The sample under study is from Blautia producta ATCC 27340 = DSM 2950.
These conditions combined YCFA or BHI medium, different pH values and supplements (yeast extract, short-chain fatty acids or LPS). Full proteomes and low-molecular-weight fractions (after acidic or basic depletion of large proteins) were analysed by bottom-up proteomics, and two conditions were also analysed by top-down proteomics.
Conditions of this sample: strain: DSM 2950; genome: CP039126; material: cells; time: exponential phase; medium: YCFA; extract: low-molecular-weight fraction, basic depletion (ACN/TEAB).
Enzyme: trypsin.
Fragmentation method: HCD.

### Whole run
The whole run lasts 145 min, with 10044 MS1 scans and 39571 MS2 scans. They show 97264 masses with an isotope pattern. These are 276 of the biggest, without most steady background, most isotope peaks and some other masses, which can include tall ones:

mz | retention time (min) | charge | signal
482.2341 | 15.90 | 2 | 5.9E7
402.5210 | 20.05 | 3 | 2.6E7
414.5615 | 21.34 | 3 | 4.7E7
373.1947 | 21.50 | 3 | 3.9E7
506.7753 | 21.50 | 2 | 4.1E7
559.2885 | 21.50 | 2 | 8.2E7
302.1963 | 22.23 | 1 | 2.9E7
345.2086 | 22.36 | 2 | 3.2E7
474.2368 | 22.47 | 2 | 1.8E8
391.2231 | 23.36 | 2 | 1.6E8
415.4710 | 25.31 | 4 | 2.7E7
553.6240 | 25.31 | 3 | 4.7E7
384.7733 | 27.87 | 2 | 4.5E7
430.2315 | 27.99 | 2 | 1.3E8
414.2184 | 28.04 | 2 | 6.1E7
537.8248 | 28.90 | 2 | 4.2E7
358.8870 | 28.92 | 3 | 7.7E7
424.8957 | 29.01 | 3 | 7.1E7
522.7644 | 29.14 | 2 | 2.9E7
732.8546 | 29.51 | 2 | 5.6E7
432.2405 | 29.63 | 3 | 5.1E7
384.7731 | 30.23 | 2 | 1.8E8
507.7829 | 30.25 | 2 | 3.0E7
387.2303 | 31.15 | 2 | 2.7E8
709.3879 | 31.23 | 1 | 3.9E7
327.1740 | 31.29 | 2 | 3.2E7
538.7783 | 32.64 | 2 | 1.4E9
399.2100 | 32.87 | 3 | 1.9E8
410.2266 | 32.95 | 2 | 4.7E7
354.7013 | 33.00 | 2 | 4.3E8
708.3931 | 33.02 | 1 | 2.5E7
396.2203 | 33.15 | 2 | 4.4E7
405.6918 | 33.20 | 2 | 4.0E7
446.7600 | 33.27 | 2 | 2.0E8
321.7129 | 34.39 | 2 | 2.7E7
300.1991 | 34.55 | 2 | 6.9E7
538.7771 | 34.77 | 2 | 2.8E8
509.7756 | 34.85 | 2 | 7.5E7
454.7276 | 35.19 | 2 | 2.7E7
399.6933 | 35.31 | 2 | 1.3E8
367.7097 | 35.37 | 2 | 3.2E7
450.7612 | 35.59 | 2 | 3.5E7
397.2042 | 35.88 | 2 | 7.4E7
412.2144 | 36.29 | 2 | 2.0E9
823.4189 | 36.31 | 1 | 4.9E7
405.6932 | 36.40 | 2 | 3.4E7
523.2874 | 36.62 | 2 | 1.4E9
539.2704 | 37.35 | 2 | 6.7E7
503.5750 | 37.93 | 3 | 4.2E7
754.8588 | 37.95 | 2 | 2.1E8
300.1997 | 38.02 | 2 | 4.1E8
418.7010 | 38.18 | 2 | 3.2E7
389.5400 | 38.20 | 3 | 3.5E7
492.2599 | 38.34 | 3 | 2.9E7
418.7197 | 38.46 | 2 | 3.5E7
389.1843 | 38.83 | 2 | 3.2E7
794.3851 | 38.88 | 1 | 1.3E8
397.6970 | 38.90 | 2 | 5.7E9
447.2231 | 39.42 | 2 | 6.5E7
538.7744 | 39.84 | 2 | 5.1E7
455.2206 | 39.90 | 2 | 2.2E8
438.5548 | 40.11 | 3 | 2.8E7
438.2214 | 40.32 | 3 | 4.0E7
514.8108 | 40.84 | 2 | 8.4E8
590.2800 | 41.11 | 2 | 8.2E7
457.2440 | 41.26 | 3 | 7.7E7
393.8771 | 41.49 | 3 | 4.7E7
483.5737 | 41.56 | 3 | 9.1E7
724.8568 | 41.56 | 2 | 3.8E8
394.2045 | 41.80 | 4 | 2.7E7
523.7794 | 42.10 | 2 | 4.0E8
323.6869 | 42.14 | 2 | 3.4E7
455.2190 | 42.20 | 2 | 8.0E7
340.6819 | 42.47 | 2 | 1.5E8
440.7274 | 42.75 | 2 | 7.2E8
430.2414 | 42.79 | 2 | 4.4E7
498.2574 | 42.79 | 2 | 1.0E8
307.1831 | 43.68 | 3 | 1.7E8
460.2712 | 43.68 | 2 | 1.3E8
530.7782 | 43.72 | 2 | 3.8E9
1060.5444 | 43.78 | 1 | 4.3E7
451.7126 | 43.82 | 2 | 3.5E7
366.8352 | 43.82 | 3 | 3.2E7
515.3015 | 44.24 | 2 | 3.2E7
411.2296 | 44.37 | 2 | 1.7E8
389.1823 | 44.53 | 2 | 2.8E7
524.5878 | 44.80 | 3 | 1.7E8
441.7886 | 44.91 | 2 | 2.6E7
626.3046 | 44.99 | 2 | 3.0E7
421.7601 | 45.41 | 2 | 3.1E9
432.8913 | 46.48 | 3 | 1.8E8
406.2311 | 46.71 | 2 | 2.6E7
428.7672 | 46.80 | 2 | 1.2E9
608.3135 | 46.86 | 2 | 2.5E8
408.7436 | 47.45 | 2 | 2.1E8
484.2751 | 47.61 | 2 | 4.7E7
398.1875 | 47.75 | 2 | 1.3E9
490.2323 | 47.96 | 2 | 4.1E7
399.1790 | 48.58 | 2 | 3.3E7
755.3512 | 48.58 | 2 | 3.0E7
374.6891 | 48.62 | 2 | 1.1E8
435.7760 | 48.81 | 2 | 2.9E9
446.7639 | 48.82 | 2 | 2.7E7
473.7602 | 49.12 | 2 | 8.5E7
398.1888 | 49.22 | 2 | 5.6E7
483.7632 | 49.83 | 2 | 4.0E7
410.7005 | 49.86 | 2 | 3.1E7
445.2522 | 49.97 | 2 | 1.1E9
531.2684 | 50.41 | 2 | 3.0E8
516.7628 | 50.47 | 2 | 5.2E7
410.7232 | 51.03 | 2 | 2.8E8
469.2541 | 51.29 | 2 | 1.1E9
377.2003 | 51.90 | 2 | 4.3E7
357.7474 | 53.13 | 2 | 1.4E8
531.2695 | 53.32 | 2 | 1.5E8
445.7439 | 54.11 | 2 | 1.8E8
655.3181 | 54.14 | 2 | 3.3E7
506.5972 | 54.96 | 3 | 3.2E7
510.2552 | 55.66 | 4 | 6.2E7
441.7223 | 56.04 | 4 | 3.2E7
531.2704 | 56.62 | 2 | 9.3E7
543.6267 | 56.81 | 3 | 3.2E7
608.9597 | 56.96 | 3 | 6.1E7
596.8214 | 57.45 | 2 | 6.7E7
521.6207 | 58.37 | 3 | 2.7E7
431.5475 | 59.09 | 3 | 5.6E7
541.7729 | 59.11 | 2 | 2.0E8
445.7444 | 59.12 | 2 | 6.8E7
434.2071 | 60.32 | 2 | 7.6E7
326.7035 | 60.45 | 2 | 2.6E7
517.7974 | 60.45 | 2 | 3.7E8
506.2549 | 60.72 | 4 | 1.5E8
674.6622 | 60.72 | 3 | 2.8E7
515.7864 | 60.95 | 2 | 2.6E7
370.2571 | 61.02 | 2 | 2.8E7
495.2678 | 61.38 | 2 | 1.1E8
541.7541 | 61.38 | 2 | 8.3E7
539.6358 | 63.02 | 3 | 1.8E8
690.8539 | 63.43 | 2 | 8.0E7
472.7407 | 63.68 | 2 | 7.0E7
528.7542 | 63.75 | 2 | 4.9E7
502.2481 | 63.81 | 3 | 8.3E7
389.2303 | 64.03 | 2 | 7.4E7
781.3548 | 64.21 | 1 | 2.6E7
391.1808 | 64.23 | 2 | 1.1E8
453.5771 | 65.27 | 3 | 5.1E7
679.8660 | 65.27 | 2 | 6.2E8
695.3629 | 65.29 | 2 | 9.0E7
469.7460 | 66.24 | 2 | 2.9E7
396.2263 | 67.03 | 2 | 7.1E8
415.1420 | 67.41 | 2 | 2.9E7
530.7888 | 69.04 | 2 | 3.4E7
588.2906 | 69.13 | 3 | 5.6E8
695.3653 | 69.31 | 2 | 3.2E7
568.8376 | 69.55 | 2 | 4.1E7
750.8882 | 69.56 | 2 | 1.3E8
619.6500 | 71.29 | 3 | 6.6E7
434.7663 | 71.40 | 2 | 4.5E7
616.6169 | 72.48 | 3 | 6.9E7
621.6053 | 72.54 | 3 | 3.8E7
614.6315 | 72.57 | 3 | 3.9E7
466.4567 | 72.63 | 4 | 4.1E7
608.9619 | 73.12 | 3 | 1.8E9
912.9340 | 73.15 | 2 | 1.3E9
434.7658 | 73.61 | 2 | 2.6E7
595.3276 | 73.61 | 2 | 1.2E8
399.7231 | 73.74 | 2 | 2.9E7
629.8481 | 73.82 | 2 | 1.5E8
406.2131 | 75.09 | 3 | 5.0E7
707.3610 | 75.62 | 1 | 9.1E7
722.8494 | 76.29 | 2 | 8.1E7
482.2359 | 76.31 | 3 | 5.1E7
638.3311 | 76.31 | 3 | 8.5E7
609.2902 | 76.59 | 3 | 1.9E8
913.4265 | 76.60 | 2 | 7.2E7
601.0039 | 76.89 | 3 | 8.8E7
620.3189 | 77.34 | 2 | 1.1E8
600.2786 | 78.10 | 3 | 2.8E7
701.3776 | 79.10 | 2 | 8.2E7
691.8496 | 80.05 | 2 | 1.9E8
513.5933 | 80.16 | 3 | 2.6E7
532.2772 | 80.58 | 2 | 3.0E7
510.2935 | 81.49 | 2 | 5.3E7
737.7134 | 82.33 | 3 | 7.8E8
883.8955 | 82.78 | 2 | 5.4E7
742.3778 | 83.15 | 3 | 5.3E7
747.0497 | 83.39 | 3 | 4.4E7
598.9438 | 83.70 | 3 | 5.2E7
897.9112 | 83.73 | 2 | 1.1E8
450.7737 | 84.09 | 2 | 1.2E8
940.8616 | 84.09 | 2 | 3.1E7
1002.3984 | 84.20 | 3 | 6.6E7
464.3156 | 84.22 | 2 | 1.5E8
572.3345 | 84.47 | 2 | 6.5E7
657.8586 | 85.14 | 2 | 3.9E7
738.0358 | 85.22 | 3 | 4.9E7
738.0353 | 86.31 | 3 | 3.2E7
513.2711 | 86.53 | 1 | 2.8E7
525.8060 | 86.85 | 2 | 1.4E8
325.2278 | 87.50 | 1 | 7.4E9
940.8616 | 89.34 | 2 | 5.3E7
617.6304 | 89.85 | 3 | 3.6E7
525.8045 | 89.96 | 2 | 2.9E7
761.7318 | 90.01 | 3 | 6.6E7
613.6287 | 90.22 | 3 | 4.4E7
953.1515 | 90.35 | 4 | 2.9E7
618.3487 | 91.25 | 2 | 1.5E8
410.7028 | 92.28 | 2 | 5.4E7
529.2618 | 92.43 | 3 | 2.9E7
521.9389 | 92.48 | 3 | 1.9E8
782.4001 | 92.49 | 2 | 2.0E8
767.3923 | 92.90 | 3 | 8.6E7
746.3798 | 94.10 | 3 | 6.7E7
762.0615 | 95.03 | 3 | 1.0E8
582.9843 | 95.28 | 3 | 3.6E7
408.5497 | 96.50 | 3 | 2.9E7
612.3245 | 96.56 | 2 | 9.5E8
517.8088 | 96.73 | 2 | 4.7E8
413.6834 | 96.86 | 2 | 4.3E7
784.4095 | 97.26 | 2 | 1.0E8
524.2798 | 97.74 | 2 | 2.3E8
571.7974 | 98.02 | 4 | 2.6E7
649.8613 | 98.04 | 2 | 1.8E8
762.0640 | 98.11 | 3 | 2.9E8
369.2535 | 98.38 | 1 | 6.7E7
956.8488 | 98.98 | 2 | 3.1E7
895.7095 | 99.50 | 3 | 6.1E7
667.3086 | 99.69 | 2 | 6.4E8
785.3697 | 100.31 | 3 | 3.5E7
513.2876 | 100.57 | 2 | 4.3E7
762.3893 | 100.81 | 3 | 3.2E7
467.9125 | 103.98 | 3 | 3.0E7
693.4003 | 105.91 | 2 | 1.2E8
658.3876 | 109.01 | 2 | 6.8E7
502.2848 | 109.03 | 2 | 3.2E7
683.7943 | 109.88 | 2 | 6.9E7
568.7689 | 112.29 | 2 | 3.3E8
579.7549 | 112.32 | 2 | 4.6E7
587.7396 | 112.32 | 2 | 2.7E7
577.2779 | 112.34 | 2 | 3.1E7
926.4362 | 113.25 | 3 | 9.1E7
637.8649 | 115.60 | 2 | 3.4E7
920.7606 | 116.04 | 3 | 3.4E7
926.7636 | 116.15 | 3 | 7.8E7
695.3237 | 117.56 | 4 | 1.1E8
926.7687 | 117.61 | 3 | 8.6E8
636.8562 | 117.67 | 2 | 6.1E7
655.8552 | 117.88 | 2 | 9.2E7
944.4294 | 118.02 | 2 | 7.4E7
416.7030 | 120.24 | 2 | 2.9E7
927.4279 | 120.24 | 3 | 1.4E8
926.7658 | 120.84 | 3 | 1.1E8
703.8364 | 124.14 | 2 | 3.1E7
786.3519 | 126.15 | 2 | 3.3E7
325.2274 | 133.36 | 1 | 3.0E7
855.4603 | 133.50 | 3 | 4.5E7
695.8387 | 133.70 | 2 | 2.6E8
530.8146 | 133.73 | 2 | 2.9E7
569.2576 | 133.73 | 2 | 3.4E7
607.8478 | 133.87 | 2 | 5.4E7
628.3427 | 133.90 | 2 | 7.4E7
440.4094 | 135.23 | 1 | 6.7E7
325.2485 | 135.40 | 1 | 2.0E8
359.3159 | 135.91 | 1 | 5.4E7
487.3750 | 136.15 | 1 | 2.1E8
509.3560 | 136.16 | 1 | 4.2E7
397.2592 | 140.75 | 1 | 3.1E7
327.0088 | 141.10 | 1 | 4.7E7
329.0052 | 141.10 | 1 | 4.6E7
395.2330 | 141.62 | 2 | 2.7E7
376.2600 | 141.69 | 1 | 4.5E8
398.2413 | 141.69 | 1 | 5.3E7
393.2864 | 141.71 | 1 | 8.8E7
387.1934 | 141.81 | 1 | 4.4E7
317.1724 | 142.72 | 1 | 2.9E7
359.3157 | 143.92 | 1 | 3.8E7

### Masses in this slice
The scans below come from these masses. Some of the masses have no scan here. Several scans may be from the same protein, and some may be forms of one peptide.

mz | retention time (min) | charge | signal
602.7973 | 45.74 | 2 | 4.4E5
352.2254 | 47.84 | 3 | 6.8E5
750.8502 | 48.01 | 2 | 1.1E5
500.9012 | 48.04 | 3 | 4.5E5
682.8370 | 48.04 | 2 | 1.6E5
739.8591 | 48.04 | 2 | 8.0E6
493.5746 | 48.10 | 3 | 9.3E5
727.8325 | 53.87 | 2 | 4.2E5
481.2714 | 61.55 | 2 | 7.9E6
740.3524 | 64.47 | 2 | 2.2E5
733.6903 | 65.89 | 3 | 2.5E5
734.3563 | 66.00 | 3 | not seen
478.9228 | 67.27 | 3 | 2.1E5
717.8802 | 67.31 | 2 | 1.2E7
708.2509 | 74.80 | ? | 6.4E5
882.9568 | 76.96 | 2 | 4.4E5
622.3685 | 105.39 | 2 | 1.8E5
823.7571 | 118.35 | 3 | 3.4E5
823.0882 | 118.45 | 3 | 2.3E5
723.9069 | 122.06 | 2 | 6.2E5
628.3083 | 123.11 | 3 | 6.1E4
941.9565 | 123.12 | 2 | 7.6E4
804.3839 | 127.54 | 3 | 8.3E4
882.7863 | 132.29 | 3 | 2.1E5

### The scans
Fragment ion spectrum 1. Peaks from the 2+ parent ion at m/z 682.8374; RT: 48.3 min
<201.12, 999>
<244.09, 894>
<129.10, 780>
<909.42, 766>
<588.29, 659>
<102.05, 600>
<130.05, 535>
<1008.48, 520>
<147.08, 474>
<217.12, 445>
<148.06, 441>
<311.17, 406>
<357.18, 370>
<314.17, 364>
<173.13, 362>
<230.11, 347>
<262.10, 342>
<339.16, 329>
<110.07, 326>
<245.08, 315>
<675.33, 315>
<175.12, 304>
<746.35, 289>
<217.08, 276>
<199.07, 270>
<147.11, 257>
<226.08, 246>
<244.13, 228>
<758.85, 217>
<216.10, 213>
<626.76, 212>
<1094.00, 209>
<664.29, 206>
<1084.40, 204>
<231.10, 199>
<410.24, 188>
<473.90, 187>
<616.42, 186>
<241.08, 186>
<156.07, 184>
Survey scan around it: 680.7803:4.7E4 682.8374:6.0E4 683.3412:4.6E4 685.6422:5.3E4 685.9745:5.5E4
Candidates:
* ENIVYASPAADSK (confident)
Ions assigned:
147.11  y1
588.29  y6
675.33  y7
746.35  y8
909.42  y9
1008.48  y10
244.09  b2
357.18  b3
129.10  y1-H2O
217.12  y2-NH3
226.08  b2-H2O
339.16  b3-H2O
102.05  a1
216.10  a2

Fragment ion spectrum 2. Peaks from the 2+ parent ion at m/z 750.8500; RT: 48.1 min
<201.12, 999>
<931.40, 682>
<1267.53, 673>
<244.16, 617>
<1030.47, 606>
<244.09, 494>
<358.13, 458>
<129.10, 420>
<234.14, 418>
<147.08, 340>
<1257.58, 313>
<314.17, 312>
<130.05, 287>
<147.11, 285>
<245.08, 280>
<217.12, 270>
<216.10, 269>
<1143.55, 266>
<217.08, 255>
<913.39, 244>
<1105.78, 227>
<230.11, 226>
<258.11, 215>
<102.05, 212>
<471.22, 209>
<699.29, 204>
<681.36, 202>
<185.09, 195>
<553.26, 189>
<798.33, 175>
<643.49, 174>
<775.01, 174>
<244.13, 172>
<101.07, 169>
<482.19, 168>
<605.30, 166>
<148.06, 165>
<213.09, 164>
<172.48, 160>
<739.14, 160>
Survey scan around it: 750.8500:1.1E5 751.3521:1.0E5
Candidates:
* NENIVYASPAADSK with a sodium ion in place of a proton (+21.982 Da); the site is not settled (possible)
Ions assigned:
147.11  y1
234.14  y2
931.40  y9
1030.47  y10
1143.55  y11
1257.58  y12
244.09  b2
358.13  b3
471.22  b4
1267.53  b12
129.10  y1-H2O
217.12  y2-NH3
913.39  y9-H2O
553.26  b5-NH3
216.10  a2
185.09  int(SP)
102.05  imm. E

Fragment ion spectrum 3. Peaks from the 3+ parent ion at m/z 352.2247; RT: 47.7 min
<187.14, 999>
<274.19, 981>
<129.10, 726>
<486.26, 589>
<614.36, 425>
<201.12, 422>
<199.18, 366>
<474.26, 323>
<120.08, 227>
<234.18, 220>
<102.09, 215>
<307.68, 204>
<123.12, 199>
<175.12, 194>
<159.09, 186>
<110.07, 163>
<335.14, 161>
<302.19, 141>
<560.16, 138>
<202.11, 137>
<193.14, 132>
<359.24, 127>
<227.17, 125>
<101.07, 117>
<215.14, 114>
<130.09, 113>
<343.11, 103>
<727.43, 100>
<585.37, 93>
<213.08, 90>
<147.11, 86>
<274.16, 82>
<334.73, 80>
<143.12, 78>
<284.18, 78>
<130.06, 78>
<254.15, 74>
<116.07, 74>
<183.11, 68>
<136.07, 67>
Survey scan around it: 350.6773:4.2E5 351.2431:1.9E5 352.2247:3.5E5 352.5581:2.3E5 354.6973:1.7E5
Candidates:
* TLLIKPDVR (probable)
Ions assigned:
175.12  y1
274.19  y2
486.26  y4
614.36  y5
307.68  y5²⁺
215.14  b2
187.14  a2

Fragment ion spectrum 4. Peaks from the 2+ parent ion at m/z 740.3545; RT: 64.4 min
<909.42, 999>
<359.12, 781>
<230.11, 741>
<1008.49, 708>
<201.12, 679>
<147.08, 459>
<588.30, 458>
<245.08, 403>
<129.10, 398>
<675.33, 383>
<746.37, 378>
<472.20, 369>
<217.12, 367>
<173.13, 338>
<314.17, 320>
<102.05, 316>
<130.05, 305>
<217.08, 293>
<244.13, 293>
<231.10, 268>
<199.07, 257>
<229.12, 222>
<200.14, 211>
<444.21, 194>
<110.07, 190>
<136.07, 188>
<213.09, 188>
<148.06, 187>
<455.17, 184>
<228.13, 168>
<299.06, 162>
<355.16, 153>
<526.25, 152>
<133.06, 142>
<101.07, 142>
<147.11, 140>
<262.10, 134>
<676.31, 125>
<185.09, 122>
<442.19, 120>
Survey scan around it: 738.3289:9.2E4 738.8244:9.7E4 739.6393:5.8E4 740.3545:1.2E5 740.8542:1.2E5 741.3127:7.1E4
Against scan 1, this peptide measures about 115.03 Da heavier. Shared peaks include scan 1's y1, y6, y7, y8, y9 and y10. Moved by the same mass: scan 1's b2 to 359.12 (b3 here), b3 to 472.20 (b4 here).
Candidates:
* N(deam)ENIVYASPAADSK (confident)
Ions assigned:
147.11  y1
588.30  y6
675.33  y7
746.37  y8
909.42  y9
1008.49  y10
245.08  b2
359.12  b3
472.20  b4
129.10  y1-H2O
217.12  y2-NH3
455.17  b4-NH3
217.08  a2
444.21  a4
185.09  int(SP)
200.14  int(NI-CO)
228.13  int(NI)
355.16  int(PAAD)
442.19  int(PAADS)
102.05  imm. E
136.07  imm. Y

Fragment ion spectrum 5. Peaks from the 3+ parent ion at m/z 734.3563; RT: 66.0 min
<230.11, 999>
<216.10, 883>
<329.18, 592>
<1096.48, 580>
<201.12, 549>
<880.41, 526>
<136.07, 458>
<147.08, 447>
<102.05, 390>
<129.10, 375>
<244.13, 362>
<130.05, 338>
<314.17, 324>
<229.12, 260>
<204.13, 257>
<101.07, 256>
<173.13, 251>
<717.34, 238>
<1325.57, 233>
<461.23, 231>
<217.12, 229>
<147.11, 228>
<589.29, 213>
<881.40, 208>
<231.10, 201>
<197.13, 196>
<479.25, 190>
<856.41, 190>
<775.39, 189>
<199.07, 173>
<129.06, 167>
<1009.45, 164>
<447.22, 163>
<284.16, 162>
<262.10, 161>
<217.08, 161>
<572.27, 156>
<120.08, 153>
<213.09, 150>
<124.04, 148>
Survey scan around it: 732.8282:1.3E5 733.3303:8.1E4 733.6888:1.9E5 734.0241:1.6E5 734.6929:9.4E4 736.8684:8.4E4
Candidates:
* TNLYSPVVTQSEYQQQEGK at M+2 (confident)
Ions assigned:
147.11  y1
204.13  y2
461.23  y4
589.29  y5
717.34  y6
880.41  y7
1009.45  y8
1096.48  y9
1325.57  y11
216.10  b2
329.18  b3
775.39  b7
129.10  y1-H2O
572.27  y5-NH3
199.07  b2-NH3
173.13  int(VT-CO)
197.13  int(PV)
201.12  int(VT)
217.08  int(SE)
230.11  int(TQ)
284.16  int(SPV)
447.22  int(YSPV)
101.07  imm. Q
102.05  imm. E
136.07  imm. Y

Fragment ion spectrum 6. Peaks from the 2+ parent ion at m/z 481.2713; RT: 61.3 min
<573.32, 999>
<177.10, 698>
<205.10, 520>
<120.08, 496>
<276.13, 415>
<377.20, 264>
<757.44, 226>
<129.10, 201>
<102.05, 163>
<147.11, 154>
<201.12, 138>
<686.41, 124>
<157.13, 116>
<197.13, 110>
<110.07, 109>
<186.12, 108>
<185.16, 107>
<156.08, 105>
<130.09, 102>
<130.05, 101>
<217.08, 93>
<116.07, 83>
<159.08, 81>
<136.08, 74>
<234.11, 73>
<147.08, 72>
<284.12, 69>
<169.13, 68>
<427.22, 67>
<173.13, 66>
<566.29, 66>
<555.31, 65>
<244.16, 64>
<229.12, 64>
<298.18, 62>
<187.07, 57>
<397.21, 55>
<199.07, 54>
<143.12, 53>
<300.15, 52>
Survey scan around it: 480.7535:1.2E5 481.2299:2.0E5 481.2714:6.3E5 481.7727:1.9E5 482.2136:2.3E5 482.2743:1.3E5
Candidates:
* GFAIPVTEK (confident)
Ions assigned:
147.11  y1
377.20  y3
573.32  y5
686.41  y6
757.44  y7
205.10  b2
276.13  b3
129.10  y1-H2O
130.09  y1-NH3
555.31  y5-H2O
177.10  a2
169.13  int(PV-CO)
173.13  int(VT-CO)
197.13  int(PV)
201.12  int(VT)
298.18  int(PVT)
427.22  int(PVTE)
102.05  imm. E
120.08  imm. F

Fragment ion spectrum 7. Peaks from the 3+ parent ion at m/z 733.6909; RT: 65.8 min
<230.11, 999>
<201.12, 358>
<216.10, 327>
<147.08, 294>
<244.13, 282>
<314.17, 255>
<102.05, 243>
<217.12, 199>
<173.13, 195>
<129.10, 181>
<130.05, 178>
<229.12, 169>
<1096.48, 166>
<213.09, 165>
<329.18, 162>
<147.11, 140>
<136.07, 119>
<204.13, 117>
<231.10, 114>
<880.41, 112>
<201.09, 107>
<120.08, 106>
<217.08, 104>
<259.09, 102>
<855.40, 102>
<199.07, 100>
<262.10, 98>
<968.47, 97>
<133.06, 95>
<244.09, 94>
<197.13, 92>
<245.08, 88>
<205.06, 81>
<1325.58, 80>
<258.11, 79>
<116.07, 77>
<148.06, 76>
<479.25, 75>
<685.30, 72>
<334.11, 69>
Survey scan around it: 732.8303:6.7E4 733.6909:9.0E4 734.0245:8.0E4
Candidates:
* TNLYSPVVTQSEYQQQEGK (probable)
Ions assigned:
147.11  y1
204.13  y2
880.41  y7
1096.48  y9
1325.58  y11
216.10  b2
329.18  b3
129.10  y1-H2O
199.07  b2-NH3
102.05  imm. E
136.07  imm. Y

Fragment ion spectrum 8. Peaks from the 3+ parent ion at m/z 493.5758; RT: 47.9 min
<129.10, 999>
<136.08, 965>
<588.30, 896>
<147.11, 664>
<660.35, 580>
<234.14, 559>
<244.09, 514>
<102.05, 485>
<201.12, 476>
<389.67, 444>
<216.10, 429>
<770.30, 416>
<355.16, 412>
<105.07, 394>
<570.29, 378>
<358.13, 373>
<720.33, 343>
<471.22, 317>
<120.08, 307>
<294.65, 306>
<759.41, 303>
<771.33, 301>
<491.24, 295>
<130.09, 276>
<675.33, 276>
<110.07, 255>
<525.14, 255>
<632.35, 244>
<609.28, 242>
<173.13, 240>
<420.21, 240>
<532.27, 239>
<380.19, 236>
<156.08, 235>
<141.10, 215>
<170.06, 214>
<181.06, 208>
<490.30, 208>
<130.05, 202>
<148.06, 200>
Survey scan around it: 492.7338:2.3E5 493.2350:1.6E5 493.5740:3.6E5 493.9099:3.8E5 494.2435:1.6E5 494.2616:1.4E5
Relative to scan 4, the neutral mass is about 0.99 Da lighter. The peaks in common include that scan's y1, y6 and y7. Moved by the same mass: scan 4's b2 to 244.09, b3 to 358.13, b4 to 471.22.
Candidates:
* NENIVYASPAADSK (confident)
Ions assigned:
147.11  y1
234.14  y2
420.21  y4
491.24  y5
588.30  y6
294.65  y6²⁺
675.33  y7
244.09  b2
358.13  b3
471.22  b4
570.29  b5
129.10  y1-H2O
130.09  y1-NH3
216.10  a2
355.16  int(PAAD)
102.05  imm. E
136.08  imm. Y

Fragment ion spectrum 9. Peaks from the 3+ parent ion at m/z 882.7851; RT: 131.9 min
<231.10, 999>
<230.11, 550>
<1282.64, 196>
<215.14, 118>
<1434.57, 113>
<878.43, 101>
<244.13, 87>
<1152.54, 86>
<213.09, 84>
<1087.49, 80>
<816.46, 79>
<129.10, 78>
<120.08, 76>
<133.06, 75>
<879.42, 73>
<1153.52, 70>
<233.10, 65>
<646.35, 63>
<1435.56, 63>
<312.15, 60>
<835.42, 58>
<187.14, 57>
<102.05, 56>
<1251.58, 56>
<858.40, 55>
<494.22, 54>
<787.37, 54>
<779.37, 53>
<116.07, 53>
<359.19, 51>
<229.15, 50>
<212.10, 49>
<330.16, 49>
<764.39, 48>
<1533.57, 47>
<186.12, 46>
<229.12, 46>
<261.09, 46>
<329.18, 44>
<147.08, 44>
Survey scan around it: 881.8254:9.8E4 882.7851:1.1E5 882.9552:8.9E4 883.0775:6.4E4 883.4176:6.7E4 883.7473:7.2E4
Candidates:
* LHVEN(deam)GIAMEGVLPVDIAWGYFSK (likely)
Ions assigned:
787.37  y6
858.40  y7
1282.64  y11
764.39  b7
835.42  b8
1152.54  b11
1251.58  b12
129.10  y1-H2O
102.05  imm. E
120.08  imm. F

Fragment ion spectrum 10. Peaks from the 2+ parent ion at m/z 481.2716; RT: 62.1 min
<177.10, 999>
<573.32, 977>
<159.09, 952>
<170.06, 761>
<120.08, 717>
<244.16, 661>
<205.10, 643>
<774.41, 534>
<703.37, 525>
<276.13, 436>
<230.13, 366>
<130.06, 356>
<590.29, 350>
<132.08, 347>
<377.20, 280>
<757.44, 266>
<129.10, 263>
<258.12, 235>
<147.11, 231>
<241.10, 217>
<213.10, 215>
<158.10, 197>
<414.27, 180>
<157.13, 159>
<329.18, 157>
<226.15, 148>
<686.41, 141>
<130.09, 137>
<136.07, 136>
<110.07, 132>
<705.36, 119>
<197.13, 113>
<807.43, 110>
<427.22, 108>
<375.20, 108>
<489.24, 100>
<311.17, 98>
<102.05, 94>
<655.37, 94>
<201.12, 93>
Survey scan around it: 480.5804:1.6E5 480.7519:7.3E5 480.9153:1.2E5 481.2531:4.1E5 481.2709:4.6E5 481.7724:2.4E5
The same precursor as scan 6. Recurring here: scan 6's b2, b3, y1, y3, y5, y6 and y7.
Candidates:
* GFAIPVTEK (confident)
Ions assigned:
147.11  y1
377.20  y3
573.32  y5
686.41  y6
757.44  y7
205.10  b2
276.13  b3
129.10  y1-H2O
130.09  y1-NH3
230.13  y4-NH3²⁺
258.12  b3-H2O
177.10  a2
197.13  int(PV)
201.12  int(VT)
427.22  int(PVTE)
102.05  imm. E
120.08  imm. F
Probably mixed in: WAITNMPK/2 at m/z 480.75, with y2 244.16, y3 375.20, y4 489.24, y5 590.29, y6 703.37, y7 774.41

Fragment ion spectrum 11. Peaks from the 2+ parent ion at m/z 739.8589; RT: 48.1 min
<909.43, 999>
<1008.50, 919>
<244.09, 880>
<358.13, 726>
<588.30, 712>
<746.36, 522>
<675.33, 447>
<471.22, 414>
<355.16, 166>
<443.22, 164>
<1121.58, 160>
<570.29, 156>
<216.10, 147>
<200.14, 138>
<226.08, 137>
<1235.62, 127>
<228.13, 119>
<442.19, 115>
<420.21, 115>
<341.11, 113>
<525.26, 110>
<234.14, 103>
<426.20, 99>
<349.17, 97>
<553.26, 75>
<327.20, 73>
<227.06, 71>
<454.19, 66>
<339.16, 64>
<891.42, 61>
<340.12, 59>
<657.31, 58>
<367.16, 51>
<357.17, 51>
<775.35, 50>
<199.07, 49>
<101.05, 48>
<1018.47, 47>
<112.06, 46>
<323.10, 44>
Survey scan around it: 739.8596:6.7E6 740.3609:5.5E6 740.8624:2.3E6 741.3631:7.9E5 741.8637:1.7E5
The same neutral mass as scan 8, at another charge and at about the same time. The peaks in common include scan 8's b2, b3, b4, b5, y2, y4, y6 and y7.
Candidates:
* NENIVYASPAADSK (confident)
Ions assigned:
234.14  y2
349.17  y3
420.21  y4
588.30  y6
675.33  y7
746.36  y8
909.43  y9
1008.50  y10
1121.58  y11
1235.62  y12
244.09  b2
358.13  b3
471.22  b4
570.29  b5
891.42  b8
657.31  y7-H2O
226.08  b2-H2O
227.06  b2-NH3
340.12  b3-H2O
341.11  b3-NH3
454.19  b4-NH3
553.26  b5-NH3
216.10  a2
443.22  a4
200.14  int(NI-CO)
228.13  int(NI)
327.20  int(NIV)
339.16  int(ENI-H2O)
355.16  int(PAAD)
357.17  int(ENI)
442.19  int(PAADS)

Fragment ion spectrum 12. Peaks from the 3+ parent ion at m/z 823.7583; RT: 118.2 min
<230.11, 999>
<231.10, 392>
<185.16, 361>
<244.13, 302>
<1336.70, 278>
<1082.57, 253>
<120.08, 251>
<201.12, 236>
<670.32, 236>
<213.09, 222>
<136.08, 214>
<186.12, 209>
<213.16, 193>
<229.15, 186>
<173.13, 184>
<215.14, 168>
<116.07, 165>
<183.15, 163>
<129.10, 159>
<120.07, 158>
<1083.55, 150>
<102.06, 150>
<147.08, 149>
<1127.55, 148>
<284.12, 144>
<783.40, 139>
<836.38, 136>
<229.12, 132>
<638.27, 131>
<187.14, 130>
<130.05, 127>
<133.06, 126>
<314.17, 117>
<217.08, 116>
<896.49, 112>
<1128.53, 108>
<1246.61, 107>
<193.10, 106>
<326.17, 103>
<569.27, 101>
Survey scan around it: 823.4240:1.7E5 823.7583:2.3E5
Candidates:
* IVEQTLLYDFYGELLTEHQR at M+2 (probable)
Ions assigned:
569.27  y4
670.32  y5
783.40  y6
896.49  y7
1082.57  y9
213.16  b2
185.16  a2
102.06  imm. E
120.08  imm. F
136.08  imm. Y

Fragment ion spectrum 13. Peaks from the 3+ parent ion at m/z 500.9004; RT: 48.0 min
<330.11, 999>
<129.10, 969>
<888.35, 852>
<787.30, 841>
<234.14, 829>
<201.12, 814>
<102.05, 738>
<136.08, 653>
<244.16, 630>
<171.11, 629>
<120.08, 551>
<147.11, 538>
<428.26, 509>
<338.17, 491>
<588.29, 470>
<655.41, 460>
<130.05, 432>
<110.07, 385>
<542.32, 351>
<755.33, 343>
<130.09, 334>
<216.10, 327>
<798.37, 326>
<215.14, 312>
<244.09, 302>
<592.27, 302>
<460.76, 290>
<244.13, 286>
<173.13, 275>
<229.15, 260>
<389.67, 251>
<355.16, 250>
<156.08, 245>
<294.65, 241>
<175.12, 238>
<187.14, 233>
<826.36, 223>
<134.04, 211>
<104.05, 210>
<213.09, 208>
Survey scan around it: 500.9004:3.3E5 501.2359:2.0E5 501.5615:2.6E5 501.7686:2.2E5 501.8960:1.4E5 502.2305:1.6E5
Candidates:
* NENIVYASPAADSK and a sodium ion in place of a proton (+21.982 Da), position not fixed by the fragments (possible)
Ions assigned:
147.11  y1
234.14  y2
588.29  y6
294.65  y6²⁺
338.17  y7²⁺
592.27  b5
755.33  b6
826.36  b7
129.10  y1-H2O
130.09  y1-NH3
798.37  a7
355.16  int(PAAD)
136.08  imm. Y

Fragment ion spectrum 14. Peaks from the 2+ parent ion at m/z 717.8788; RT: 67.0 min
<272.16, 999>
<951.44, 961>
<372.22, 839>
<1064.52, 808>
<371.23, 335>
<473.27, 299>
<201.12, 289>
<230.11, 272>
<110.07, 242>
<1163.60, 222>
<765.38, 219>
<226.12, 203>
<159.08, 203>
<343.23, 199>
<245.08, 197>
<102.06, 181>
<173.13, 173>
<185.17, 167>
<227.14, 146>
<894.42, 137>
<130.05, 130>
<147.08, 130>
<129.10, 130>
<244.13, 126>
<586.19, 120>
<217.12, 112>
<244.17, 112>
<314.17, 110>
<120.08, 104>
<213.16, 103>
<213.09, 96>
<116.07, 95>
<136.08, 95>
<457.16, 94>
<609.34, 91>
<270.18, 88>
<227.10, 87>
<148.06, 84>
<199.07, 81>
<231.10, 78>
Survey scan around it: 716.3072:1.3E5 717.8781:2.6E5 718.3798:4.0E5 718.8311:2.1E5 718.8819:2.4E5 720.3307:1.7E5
Candidates:
* TGLVLGEYETPQK (confident)
Ions assigned:
372.22  y3
473.27  y4
765.38  y6
894.42  y7
951.44  y8
1064.52  y9
1163.60  y10
159.08  b2
272.16  b3
371.23  b4
129.10  y1-H2O
244.17  a3
343.23  a4
185.17  int(LV-CO)
213.09  int(ET-H2O)
213.16  int(LV)
226.12  int(PQ)
231.10  int(ET)
270.18  int(GLV)
102.06  imm. E
136.08  imm. Y

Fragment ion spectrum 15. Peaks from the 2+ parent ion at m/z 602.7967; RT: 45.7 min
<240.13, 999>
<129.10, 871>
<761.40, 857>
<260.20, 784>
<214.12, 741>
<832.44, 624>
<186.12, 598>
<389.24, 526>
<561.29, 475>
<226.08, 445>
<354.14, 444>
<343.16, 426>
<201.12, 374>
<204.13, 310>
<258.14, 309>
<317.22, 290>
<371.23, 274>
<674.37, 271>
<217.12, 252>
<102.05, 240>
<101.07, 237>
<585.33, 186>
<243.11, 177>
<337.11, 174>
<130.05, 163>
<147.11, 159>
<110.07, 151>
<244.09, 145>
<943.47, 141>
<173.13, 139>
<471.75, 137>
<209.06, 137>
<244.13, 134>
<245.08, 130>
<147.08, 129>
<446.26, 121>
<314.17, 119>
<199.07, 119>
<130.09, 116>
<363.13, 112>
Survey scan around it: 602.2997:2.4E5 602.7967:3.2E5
Candidates:
* ENQASIDELGK at M+1 (confident)
Ions assigned:
147.11  y1
204.13  y2
317.22  y3
446.26  y4
561.29  y5
674.37  y6
761.40  y7
832.44  y8
244.09  b2
129.10  y1-H2O
130.09  y1-NH3
186.12  y2-H2O
943.47  y9-NH3
471.75  y9-H2O²⁺
226.08  b2-H2O
354.14  b3-H2O
102.05  a1
101.07  imm. Q

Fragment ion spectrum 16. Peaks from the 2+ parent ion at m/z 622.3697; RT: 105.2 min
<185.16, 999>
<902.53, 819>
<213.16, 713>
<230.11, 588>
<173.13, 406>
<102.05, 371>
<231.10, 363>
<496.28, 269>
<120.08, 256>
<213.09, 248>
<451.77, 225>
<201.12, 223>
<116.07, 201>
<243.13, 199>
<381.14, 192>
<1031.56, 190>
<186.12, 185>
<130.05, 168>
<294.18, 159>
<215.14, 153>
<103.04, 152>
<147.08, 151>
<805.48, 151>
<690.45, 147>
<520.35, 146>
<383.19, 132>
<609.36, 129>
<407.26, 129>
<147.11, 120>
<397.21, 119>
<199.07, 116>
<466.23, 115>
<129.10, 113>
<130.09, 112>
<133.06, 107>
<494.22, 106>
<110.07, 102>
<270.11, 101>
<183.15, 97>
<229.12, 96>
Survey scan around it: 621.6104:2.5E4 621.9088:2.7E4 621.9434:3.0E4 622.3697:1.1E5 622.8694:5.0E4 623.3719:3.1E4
Candidates:
* VLEPDGLLIFK (confident)
Ions assigned:
147.11  y1
294.18  y2
407.26  y3
520.35  y4
690.45  y6
805.48  y7
902.53  y8
451.77  y8²⁺
1031.56  y9
213.16  b2
129.10  y1-H2O
130.09  y1-NH3
185.16  a2
213.09  int(PD)
215.14  int(LE-CO)
243.13  int(LE)
270.11  int(PDG)
383.19  int(PDGL)
496.28  int(PDGLL)
609.36  int(PDGLLI)
102.05  imm. E
120.08  imm. F

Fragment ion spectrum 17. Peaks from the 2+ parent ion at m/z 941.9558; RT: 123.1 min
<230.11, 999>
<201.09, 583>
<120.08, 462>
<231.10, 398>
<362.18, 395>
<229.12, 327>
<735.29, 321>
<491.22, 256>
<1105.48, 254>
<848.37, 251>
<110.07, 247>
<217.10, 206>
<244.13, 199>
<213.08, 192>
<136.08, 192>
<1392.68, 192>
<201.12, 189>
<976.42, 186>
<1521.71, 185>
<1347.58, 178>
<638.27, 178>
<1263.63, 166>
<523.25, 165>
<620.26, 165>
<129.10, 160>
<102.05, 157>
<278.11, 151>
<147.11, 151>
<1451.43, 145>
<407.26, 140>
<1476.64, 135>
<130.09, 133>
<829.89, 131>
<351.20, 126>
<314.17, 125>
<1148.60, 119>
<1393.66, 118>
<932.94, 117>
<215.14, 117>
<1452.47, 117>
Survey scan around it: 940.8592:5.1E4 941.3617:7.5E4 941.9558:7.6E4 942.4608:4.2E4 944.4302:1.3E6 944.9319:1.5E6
Candidates:
* (pyro)-QIHEEDIQELEEFLK (confident)
Ions assigned:
147.11  y1
407.26  y3
1148.60  y9
1263.63  y10
1392.68  y11
1521.71  y12
829.89  y13²⁺
362.18  b3
491.22  b4
620.26  b5
735.29  b6
848.37  b7
976.42  b8
1105.48  b9
1347.58  b11
1476.64  b12
129.10  y1-H2O
130.09  y1-NH3
932.94  precursor-H2O²⁺
201.12  int(DI-CO)
229.12  int(DI)
102.05  imm. E
110.07  imm. H
120.08  imm. F

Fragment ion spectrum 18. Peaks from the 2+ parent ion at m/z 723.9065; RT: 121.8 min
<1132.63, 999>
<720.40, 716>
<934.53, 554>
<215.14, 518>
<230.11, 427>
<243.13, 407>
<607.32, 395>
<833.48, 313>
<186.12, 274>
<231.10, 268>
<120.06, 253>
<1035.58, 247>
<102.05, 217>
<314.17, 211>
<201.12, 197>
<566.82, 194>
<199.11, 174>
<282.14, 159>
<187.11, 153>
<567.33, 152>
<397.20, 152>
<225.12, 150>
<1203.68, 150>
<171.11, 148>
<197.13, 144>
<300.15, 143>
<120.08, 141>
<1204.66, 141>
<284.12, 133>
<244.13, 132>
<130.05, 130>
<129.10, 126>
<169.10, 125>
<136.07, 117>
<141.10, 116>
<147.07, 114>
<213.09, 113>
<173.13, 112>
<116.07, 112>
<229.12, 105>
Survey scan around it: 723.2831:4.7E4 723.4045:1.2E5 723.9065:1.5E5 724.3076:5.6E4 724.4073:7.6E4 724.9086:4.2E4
Candidates:
* ELAPTTILSMLTR at M+1 (confident)
Ions assigned:
607.32  y5
720.40  y6
833.48  y7
934.53  y8
1035.58  y9
1132.63  y10
566.82  y10²⁺
243.13  b2
314.17  b3
225.12  b2-H2O
102.05  a1
215.14  a2
141.10  int(AP-CO)
169.10  int(AP)
171.11  int(PT-CO)
173.13  int(LS-CO)
199.11  int(PT)
201.12  int(LS)
282.14  int(PTT-H2O)
300.15  int(PTT)

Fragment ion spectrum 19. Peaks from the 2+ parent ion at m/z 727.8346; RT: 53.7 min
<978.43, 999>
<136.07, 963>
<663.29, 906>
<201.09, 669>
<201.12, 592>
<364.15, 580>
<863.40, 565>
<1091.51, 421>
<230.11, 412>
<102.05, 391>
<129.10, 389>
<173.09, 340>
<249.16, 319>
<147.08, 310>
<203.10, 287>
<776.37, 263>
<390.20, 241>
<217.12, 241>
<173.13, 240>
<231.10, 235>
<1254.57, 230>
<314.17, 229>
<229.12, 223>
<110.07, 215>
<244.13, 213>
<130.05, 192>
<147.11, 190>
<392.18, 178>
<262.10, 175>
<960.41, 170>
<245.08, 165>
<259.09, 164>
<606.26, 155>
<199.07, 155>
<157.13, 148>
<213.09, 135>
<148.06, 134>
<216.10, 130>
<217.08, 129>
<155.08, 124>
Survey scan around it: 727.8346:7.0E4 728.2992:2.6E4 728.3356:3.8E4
Candidates:
* AEYIDSIGSENEK (confident)
Ions assigned:
147.11  y1
390.20  y3
606.26  y5
663.29  y6
776.37  y7
863.40  y8
978.43  y9
1091.51  y10
1254.57  y11
201.09  b2
364.15  b3
129.10  y1-H2O
960.41  y9-H2O
173.09  a2
173.13  int(SI-CO)
199.07  int(SE-H2O)
201.12  int(SI)
217.08  int(SE)
229.12  int(ID)
392.18  int(YID)
102.05  imm. E
136.07  imm. Y

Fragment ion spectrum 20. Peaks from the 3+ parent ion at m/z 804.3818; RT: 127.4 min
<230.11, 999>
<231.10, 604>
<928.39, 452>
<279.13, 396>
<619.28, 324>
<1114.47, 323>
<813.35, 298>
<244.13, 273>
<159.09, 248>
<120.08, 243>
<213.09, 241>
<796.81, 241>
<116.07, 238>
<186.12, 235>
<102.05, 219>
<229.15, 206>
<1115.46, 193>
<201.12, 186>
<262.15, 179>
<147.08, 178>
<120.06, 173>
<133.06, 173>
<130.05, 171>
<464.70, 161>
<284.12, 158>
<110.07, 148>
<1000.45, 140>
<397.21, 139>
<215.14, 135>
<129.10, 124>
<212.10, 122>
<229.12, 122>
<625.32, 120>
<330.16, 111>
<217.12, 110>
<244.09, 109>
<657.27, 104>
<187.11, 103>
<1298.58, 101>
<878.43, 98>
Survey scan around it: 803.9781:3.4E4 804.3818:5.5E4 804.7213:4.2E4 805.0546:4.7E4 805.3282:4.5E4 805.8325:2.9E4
Candidates:
* LPDSELDVMLALWN(deam)GHPDMTR (probable)
Ions assigned:
619.28  y5
813.35  y7
928.39  y8
464.70  y8²⁺
1114.47  y9
1298.58  y11
1000.45  b9
330.16  int(SEL)
657.27  int(PDSELD)
102.05  imm. E
110.07  imm. H
159.09  imm. W

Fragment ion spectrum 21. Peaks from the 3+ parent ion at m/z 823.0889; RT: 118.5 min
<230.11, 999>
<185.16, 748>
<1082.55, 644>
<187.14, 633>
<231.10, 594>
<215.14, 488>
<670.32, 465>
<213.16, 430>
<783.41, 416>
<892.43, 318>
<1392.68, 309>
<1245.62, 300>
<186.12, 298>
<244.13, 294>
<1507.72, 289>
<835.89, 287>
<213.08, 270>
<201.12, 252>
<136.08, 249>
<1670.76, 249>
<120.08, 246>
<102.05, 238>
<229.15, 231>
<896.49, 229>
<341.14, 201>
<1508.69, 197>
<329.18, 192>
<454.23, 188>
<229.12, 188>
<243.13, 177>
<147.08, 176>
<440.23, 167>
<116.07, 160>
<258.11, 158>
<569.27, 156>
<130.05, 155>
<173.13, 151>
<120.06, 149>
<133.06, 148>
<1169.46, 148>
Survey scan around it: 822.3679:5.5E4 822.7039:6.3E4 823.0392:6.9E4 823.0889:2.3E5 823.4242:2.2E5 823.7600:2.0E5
Candidates:
* IVEQTLLYDFYGELLTEHQR (confident)
Ions assigned:
440.23  y3
569.27  y4
670.32  y5
783.41  y6
896.49  y7
1082.55  y9
1245.62  y10
1392.68  y11
1507.72  y12
1670.76  y13
835.89  y13²⁺
892.43  y14²⁺
213.16  b2
185.16  a2
187.14  int(TL-CO)
201.12  int(VE-CO)
213.08  int(TE-H2O)
215.14  int(TL)
229.12  int(VE)
230.11  int(QT)
231.10  int(TE)
243.13  int(EL)
258.11  int(EQ)
102.05  imm. E
120.08  imm. F
136.08  imm. Y

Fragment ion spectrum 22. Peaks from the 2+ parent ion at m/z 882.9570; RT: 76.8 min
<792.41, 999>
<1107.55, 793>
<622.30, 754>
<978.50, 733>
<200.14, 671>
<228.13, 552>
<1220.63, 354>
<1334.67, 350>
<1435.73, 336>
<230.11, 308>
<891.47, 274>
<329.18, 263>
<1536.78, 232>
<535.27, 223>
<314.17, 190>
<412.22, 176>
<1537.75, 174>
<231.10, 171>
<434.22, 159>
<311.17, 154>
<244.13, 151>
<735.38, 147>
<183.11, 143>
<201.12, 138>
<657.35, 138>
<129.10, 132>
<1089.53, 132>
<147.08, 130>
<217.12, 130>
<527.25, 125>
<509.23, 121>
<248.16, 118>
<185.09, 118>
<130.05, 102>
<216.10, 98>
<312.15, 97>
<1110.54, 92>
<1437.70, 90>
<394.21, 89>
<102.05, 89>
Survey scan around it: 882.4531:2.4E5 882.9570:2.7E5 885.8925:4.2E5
Candidates:
* NLTTNLESVGISTGETK at M+1 (confident)
Ions assigned:
248.16  y2
434.22  y4
535.27  y5
622.30  y6
735.38  y7
792.41  y8
891.47  y9
978.50  y10
1107.55  y11
1220.63  y12
1334.67  y13
1435.73  y14
1536.78  y15
228.13  b2
329.18  b3
657.35  b6
129.10  y1-H2O
1089.53  y11-H2O
311.17  b3-H2O
312.15  b3-NH3
412.22  b4-H2O
527.25  b5-NH3
200.14  a2
183.11  int(IS-H2O)
201.12  int(IS)
216.10  int(TN)
231.10  int(ET)
244.13  int(SVG)
102.05  imm. E

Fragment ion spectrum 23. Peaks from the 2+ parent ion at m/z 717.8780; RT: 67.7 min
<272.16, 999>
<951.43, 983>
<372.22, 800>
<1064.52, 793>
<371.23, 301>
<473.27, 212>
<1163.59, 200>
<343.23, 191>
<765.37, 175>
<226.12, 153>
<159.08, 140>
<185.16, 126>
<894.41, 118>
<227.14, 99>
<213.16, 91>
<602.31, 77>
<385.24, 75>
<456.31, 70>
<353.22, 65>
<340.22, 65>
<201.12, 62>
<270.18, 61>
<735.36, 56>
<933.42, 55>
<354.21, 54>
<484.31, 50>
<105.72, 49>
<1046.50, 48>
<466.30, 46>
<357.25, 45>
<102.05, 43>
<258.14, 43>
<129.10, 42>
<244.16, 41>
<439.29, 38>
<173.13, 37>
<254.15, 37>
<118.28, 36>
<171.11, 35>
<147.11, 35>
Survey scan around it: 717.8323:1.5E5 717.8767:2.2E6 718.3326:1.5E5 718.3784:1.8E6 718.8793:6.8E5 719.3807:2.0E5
The same precursor as scan 14. Recurring here: that scan's b4, y3, y4, y6, y7, y8, y9 and y10.
Candidates:
* TGLVLGEYETPQK (confident)
Ions assigned:
147.11  y1
372.22  y3
473.27  y4
602.31  y5
765.37  y6
894.41  y7
951.43  y8
1064.52  y9
1163.59  y10
159.08  b2
272.16  b3
371.23  b4
484.31  b5
129.10  y1-H2O
258.14  y2-NH3
354.21  y3-H2O
933.42  y8-H2O
1046.50  y9-H2O
254.15  b3-H2O
353.22  b4-H2O
466.30  b5-H2O
244.16  a3
343.23  a4
456.31  a5
171.11  int(GL)
185.16  int(LV-CO)
213.16  int(LV)
226.12  int(PQ)
270.18  int(GLV)
102.05  imm. E

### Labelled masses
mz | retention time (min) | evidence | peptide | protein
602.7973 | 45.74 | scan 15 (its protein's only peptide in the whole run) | ENQASIDELGK at M+1 | DUF881 domain-containing protein (A0ABX6JFF3) (rests on one peptide)
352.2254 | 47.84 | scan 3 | TLLIKPDVR | Class I SAM-dependent methyltransferase (A0ABX6JKZ3)
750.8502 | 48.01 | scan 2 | NENIVYASPAADSK with a sodium ion in place of a proton (+21.982 Da); the site is not settled (only a guess) | Type II toxin-antitoxin system HicB family antitoxin (A0ABX6JAL2), if the peptide is right
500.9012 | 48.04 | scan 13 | NENIVYASPAADSK plus a sodium ion in place of a proton (+21.982 Da), site not determined (only a guess) | Type II toxin-antitoxin system HicB family antitoxin (A0ABX6JAL2), if the peptide is right
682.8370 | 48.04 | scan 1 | ENIVYASPAADSK | Type II toxin-antitoxin system HicB family antitoxin (A0ABX6JAL2)
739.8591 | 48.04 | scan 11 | NENIVYASPAADSK | Type II toxin-antitoxin system HicB family antitoxin (A0ABX6JAL2)
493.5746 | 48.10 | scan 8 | NENIVYASPAADSK | Type II toxin-antitoxin system HicB family antitoxin (A0ABX6JAL2)
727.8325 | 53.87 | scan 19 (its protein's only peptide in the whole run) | AEYIDSIGSENEK | DUF881 domain-containing protein (A0ABX6JFF3) (rests on one peptide)
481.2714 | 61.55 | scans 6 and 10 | GFAIPVTEK | Ribosomal-protein-alanine N-acetyltransferase (A0ABX6JG88)
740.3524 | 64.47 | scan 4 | N(deam)ENIVYASPAADSK | Type II toxin-antitoxin system HicB family antitoxin (A0ABX6JAL2)
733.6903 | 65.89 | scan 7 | TNLYSPVVTQSEYQQQEGK | BlaI/MecI/CopY family transcriptional regulator (A0ABX6J3P3)
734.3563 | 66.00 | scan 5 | TNLYSPVVTQSEYQQQEGK at M+2 | BlaI/MecI/CopY family transcriptional regulator (A0ABX6J3P3)
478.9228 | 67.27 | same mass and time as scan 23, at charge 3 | TGLVLGEYETPQK | Type II toxin-antitoxin system HicB family antitoxin (A0ABX6JAL2)
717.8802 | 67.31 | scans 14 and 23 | TGLVLGEYETPQK | Type II toxin-antitoxin system HicB family antitoxin (A0ABX6JAL2)
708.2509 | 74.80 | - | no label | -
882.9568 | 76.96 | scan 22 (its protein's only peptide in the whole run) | NLTTNLESVGISTGETK at M+1 | DUF881 domain-containing protein (A0ABX6JFF3) (rests on one peptide)
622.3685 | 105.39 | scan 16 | VLEPDGLLIFK | Class I SAM-dependent methyltransferase (A0ABX6JKZ3)
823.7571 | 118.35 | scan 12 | IVEQTLLYDFYGELLTEHQR at M+2 | UPF0122 protein GXM18_00780 (A0ABX6J5Z3)
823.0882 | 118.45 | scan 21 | IVEQTLLYDFYGELLTEHQR | UPF0122 protein GXM18_00780 (A0ABX6J5Z3)
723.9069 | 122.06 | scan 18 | ELAPTTILSMLTR at M+1 | BlaI/MecI/CopY family transcriptional regulator (A0ABX6J3P3)
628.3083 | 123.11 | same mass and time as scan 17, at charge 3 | (pyro)-QIHEEDIQELEEFLK | BlaI/MecI/CopY family transcriptional regulator (A0ABX6J3P3)
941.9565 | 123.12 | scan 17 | (pyro)-QIHEEDIQELEEFLK | BlaI/MecI/CopY family transcriptional regulator (A0ABX6J3P3)
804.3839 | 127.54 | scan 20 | LPDSELDVMLALWN(deam)GHPDMTR | BlaI/MecI/CopY family transcriptional regulator (A0ABX6J3P3)
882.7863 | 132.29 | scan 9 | LHVEN(deam)GIAMEGVLPVDIAWGYFSK (uncertain) | Ribosomal-protein-alanine N-acetyltransferase (A0ABX6JG88), if the peptide is right

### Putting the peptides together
- Scans 1, 4, 8, 11, 14 and 23: 3 peptides of Type II toxin-antitoxin system HicB family antitoxin (GXM18_17700, A0ABX6JAL2). These scans cover residues 22-48 of its 98 residues. Scans 2 and 13 may belong here too.
- Scans 3 and 16: 2 peptides of Class I SAM-dependent methyltransferase (GXM18_27370, A0ABX6JKZ3). These scans cover residues 28-36 and 93-103 of its 138 residues.
- Scans 5, 7, 17, 18 and 20: 4 peptides of BlaI/MecI/CopY family transcriptional regulator (GXM18_03895, A0ABX6J3P3). These scans cover residues 8-28, 40-52, 67-85 and 108-122 of its 129 residues.
- Scans 15, 19 and 22: 3 peptides of DUF881 domain-containing protein (GXM18_27245, A0ABX6JFF3). These scans cover residues 47-57, 63-75 and 98-114 of its 202 residues.